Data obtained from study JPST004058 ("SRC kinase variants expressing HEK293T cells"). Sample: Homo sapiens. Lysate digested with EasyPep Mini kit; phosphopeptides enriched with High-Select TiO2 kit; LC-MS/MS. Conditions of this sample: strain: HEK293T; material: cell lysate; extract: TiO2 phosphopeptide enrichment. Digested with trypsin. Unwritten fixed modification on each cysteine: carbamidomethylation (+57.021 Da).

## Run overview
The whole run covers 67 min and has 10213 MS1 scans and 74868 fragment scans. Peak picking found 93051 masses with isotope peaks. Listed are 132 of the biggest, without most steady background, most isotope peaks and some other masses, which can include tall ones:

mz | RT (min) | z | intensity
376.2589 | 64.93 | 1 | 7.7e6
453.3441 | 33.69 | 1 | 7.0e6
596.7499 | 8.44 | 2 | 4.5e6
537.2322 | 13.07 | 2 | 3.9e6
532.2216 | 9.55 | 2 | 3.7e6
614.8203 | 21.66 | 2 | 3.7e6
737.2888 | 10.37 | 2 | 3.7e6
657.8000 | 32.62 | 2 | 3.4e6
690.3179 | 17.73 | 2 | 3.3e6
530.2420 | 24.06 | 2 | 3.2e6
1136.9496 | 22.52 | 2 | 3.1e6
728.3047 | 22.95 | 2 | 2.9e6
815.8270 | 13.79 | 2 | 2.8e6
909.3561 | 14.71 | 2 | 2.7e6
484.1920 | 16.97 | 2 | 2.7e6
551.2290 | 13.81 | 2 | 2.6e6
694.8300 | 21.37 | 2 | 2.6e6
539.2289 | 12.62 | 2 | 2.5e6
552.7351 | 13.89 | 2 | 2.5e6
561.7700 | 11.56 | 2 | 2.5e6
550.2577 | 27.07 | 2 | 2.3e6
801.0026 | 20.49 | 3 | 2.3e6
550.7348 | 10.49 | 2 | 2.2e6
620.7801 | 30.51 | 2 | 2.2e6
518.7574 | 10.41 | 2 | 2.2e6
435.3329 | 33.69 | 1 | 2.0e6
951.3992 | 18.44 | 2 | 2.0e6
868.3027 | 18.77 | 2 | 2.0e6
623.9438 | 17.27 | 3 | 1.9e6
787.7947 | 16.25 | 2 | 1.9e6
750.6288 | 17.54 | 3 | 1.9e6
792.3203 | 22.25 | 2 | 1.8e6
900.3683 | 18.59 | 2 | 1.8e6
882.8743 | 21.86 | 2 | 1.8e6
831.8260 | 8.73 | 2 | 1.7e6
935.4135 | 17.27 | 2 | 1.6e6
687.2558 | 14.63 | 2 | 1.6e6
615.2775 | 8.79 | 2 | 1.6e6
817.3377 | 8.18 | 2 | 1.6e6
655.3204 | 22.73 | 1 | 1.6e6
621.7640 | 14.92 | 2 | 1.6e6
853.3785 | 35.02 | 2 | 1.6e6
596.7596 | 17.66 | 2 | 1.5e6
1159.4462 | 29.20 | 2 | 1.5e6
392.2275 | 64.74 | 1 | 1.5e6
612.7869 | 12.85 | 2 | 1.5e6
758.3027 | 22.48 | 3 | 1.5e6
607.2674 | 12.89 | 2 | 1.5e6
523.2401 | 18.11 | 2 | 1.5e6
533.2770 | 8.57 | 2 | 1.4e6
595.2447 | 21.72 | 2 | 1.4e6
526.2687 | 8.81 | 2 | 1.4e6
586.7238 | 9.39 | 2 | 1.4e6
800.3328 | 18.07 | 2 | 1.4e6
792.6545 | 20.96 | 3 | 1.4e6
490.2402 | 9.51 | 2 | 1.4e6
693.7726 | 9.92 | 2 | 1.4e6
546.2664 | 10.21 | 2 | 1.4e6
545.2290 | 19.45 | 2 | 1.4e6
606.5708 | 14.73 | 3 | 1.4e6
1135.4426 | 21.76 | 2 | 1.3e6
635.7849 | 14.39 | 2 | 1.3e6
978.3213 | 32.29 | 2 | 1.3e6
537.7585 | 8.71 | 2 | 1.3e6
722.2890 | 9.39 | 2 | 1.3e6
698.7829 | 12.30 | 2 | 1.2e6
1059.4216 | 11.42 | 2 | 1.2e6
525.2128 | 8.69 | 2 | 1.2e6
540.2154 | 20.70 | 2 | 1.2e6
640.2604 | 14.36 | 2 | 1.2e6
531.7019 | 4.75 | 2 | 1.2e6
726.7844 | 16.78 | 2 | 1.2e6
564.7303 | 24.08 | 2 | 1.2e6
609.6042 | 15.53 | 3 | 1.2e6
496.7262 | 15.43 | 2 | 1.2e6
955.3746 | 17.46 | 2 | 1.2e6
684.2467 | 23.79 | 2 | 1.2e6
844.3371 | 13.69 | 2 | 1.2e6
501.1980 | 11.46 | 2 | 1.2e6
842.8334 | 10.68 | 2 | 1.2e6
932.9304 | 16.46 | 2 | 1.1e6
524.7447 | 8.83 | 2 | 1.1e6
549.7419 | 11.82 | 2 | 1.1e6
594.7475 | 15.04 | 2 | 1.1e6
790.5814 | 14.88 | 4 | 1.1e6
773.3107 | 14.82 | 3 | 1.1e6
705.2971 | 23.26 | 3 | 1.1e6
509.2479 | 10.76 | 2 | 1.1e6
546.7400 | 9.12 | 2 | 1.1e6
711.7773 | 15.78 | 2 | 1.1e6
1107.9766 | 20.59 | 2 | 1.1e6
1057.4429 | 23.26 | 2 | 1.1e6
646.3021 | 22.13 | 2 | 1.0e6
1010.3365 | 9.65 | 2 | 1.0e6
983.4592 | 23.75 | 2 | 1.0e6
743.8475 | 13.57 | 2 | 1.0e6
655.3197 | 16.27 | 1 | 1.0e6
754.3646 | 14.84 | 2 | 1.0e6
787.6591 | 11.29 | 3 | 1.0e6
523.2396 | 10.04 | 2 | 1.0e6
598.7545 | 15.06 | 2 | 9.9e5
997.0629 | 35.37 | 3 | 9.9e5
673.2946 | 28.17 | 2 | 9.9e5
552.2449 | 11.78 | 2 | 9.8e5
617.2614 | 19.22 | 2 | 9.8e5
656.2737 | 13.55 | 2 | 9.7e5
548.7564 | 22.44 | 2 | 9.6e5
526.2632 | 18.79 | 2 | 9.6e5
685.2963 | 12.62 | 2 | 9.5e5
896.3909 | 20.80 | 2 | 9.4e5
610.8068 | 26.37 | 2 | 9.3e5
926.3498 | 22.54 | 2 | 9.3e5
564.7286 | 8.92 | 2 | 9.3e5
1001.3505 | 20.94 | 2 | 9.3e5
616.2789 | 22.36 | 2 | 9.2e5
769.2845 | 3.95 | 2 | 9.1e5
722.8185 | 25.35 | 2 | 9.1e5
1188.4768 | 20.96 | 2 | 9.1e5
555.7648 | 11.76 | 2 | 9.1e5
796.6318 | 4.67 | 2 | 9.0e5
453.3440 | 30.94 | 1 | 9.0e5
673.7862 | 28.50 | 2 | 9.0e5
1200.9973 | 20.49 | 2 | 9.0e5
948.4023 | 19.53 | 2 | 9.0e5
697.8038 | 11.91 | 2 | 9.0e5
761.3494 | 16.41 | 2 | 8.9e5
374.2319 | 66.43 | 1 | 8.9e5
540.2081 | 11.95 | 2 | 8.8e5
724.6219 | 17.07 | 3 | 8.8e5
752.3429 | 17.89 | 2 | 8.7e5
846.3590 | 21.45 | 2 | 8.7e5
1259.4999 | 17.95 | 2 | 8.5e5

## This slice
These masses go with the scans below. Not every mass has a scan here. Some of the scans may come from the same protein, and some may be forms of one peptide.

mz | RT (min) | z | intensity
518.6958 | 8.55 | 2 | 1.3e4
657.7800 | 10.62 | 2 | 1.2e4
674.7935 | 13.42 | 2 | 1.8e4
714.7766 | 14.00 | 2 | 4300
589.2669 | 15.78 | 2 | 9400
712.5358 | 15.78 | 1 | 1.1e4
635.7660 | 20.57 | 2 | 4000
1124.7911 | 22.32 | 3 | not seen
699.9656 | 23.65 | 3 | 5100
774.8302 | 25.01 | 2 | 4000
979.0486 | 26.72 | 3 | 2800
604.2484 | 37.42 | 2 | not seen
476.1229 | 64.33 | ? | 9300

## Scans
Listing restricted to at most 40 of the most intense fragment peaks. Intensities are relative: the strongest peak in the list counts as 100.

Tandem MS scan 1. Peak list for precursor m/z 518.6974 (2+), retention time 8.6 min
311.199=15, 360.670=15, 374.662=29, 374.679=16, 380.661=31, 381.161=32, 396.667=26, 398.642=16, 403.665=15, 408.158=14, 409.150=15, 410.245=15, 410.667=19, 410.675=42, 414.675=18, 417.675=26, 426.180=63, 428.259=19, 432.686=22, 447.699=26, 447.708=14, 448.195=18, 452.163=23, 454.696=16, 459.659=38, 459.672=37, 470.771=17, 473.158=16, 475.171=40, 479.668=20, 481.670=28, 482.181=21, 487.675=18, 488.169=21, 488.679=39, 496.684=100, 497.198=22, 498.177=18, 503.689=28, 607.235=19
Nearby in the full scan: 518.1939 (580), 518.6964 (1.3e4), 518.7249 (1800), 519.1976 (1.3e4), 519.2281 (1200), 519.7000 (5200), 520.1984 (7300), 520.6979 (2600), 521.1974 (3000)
Suggested sequence: not identified

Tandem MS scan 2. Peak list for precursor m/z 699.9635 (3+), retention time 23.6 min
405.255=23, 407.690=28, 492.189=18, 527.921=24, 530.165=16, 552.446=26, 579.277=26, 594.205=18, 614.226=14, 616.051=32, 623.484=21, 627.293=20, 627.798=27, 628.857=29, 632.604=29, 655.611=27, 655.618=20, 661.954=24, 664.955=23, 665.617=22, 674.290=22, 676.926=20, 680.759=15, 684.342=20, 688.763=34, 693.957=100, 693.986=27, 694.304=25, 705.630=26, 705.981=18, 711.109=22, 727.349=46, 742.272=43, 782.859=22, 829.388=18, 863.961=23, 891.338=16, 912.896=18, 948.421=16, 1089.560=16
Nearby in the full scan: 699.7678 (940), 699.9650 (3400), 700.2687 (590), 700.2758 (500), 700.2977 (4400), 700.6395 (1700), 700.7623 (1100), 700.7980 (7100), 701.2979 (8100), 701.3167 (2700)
Suggested sequence: DSAY[Phospho]QSITHY[Phospho]RPVSASR (confidence 85%) or another sequence or form (confidence 15%)
Protein: Emerin (EMD, P50402)
Fragment matches:
530.165 → int SAY[Phospho]Q
627.293 → y10++
627.798 → y10++ iso1
693.957 → prec-H2O+++
727.349 → y12++
782.859 → y13-NH3++
912.896 → y14++
948.421 → y15++

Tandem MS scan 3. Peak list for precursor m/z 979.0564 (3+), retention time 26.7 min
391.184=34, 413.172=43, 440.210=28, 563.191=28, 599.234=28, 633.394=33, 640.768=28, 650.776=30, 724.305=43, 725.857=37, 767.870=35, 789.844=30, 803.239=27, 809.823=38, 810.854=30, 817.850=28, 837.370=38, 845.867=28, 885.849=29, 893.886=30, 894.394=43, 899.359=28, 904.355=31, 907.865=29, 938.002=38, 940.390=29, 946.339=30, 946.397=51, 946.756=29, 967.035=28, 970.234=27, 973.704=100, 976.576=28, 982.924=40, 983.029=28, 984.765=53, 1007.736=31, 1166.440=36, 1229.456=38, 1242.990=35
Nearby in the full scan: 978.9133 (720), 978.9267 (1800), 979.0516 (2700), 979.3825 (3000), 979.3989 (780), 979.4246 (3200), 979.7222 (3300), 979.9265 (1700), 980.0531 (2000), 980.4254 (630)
Suggested sequence: HSTSPS[Phospho]LDSEYNEELNEDDSQSDEK (confidence 35%) or HSTS[Phospho]PSLDSEYNEELNEDDSQSDEK (confidence 25%) or HSTSPSLDS[Phospho]EYNEELNEDDSQSDEK (confidence 15%) or HS[Phospho]TSPSLDSEYNEELNEDDSQSDEK (confidence 5%) or another sequence or form (confidence 20%)
Protein: Replication factor C subunit 1 (RFC1, P35251), if the peptide is right
Fragment matches (top candidate):
391.184 → y3
413.172 → b4
650.776 → b12-H3PO4++
894.394 → b9-H3PO4
899.359 → y15-NH3++
907.865 → y15++
946.397 → prec-H3PO4+++
1166.440 → y10
1229.456 → b21++

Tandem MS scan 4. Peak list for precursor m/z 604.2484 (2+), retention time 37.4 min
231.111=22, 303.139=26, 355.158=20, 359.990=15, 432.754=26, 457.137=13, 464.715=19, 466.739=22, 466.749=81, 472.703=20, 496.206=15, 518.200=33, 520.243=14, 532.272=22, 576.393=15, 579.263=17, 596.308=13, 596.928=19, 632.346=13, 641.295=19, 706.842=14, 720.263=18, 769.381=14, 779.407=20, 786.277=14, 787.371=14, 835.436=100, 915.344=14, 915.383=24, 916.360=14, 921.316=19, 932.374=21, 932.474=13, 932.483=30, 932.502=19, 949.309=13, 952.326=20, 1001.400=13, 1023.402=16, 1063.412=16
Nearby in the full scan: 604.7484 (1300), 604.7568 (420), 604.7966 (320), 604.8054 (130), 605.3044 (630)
Suggested sequence: no confident match

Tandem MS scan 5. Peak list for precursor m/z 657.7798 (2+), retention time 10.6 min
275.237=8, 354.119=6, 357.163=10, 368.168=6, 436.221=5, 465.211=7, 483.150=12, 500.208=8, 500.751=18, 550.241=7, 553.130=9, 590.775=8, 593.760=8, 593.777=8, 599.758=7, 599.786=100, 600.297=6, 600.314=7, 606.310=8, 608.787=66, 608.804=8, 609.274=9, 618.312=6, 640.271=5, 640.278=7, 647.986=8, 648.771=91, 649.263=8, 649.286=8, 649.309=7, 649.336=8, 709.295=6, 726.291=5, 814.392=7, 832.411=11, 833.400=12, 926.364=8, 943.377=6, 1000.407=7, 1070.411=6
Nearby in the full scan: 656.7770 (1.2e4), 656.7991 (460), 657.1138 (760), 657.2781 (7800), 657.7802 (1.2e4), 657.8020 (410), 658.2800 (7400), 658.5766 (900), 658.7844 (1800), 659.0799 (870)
Suggested sequence: ESVS[Phospho]PEDSEKK (confidence 99%)
Protein: Replication factor C subunit 1 (RFC1, P35251)
Fragment matches:
483.150 → b4
500.208 → y8++
500.751 → y9-H3PO4++
606.310 → y5
608.787 → prec-H3PO4++
648.771 → prec-H2O++
649.263 → prec-NH3++
726.291 → b7-H3PO4
814.392 → y7-H2O
832.411 → y7

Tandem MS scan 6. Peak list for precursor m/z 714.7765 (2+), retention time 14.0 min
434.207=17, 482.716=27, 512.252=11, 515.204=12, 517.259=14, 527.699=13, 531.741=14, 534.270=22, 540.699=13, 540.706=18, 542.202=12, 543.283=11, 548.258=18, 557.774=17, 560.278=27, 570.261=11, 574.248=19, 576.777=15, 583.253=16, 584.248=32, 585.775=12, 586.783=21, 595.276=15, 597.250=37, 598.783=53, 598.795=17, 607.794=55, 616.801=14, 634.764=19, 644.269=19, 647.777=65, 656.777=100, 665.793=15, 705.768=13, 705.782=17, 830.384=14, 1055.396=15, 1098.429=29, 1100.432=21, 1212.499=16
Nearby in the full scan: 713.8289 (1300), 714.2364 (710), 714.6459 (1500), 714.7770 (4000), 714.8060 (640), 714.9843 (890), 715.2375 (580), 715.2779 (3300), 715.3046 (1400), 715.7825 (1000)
Suggested sequence: RGSATSS[Phospho]SNTS[Phospho]LT (confidence 40%) or RGSATSSS[Phospho]NTS[Phospho]LT (confidence 30%) or another sequence or form (confidence 30%)
Protein: Fibronectin type III and SPRY domain-containing protein 1 (FSD1, Q9BTV5), if the peptide is right
Fragment matches (top candidate):
515.204 → b10++
517.259 → y5-H3PO4
560.278 → b6
665.793 → prec-H3PO4++
705.768 → prec-H2O++
830.384 → b9-H3PO4
1098.429 → b11-H3PO4

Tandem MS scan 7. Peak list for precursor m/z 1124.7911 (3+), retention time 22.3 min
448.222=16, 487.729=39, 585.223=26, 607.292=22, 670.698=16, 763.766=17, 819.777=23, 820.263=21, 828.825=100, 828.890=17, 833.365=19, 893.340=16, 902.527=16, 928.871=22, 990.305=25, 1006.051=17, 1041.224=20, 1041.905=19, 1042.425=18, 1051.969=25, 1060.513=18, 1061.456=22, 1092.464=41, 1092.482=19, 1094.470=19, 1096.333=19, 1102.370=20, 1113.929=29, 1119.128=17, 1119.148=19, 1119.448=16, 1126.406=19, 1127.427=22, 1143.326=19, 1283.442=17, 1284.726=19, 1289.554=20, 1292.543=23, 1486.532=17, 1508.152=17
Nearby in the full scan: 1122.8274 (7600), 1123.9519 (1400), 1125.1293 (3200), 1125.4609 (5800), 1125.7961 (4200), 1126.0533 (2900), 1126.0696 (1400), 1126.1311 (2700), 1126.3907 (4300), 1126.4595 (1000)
Suggested sequence: unknown

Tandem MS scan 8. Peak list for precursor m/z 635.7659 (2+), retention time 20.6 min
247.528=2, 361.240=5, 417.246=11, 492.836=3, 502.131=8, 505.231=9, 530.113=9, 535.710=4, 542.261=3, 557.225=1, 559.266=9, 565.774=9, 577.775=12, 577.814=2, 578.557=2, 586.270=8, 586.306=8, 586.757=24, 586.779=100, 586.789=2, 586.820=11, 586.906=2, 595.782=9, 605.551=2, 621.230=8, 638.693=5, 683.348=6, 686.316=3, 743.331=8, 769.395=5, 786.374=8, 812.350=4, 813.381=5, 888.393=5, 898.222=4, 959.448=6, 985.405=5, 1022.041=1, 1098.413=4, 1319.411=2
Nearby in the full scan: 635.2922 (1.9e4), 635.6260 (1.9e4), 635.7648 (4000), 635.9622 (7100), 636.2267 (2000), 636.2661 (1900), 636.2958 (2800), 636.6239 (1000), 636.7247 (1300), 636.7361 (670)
Suggested sequence: GLDEDRGS[Phospho]WR (confidence 90%)
Protein: Eukaryotic translation initiation factor 3 subunit A (EIF3A, Q14152)
Fragment matches:
586.779 → prec-H3PO4++
686.316 → b6
743.331 → b7
812.350 → b8-H3PO4
985.405 → y7

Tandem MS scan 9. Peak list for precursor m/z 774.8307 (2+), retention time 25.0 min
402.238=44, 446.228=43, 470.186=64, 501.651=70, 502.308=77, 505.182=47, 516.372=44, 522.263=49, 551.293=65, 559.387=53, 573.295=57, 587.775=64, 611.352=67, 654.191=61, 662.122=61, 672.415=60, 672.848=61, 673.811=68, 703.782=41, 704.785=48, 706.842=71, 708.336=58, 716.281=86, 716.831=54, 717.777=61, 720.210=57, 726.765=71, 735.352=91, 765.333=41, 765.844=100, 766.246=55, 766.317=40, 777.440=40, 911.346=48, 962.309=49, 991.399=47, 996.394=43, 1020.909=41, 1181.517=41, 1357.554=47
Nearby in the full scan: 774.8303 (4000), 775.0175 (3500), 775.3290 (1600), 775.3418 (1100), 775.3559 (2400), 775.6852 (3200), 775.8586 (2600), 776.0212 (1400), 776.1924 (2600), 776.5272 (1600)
Suggested sequence: HDDHY[Phospho]ELIVDGR (confidence 90%)
Protein: Transcriptional regulator Kaiso (ZBTB33, Q86T24)
Fragment matches:
446.228 → y4
505.182 → b4
672.415 → y6
766.317 → prec-NH3++
1181.517 → y9

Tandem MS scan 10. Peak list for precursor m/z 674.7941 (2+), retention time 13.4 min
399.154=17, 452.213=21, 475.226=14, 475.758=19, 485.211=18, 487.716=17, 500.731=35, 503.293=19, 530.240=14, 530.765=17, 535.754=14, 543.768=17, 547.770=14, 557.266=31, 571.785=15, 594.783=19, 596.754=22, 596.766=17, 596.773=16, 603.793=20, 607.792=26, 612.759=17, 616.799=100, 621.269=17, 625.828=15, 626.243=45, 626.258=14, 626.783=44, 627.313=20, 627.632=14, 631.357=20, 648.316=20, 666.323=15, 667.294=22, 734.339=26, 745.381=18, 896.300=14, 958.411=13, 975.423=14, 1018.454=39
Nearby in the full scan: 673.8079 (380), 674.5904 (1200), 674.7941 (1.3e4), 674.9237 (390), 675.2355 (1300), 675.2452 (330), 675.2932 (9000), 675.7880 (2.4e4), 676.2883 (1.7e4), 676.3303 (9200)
Suggested sequence: RGSATSSSNTS[Phospho]LT (confidence 45%) or RGSATSSSNT[Phospho]SLT (confidence 30%) or another sequence or form (confidence 25%)
Protein: Fibronectin type III and SPRY domain-containing protein 1 (FSD1, Q9BTV5), if the peptide is right
Fragment matches (top candidate):
475.226 → b10++
734.339 → b8
1018.454 → b11-H3PO4

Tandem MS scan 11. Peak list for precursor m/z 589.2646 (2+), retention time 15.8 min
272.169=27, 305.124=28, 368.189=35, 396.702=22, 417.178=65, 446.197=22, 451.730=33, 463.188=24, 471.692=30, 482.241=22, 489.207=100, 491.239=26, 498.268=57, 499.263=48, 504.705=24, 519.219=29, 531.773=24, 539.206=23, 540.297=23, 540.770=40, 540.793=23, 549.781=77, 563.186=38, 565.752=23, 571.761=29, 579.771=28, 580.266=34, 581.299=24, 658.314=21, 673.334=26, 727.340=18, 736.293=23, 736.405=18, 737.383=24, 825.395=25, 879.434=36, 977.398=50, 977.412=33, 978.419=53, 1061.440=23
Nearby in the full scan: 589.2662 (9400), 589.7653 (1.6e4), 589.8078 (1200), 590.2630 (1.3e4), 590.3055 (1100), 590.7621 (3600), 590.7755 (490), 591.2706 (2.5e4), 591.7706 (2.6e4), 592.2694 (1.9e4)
Suggested sequence: KPESTDDEEK (confidence 50%) or another sequence or form (confidence 50%)
Protein: E3 ubiquitin-protein ligase HERC2 (HERC2, O95714) (or a close relative), if the peptide is right
Fragment matches:
580.266 → prec-H2O++
658.314 → b6
736.293 → y6

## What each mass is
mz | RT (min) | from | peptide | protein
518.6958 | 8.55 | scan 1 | not assigned | -
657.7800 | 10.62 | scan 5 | ESVS[Phospho]PEDSEKK | RFC1
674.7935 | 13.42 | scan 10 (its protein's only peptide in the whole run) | RGSATSSSNTS[Phospho]LT (only a guess) | FSD1, if the peptide is right (rests on one peptide)
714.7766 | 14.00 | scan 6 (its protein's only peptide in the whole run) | RGSATSS[Phospho]SNTS[Phospho]LT (only a guess) | FSD1, if the peptide is right (rests on one peptide)
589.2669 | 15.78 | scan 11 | KPESTDDEEK (only a guess) | HERC2 (or a close relative), if the peptide is right
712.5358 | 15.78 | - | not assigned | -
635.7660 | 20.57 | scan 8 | GLDEDRGS[Phospho]WR | EIF3A
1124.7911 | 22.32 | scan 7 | not assigned | -
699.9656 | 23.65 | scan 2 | DSAY[Phospho]QSITHY[Phospho]RPVSASR | EMD
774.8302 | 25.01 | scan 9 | HDDHY[Phospho]ELIVDGR | ZBTB33
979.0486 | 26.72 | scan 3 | HSTSPS[Phospho]LDSEYNEELNEDDSQSDEK (only a guess) | RFC1, if the peptide is right
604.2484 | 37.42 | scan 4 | not assigned | -
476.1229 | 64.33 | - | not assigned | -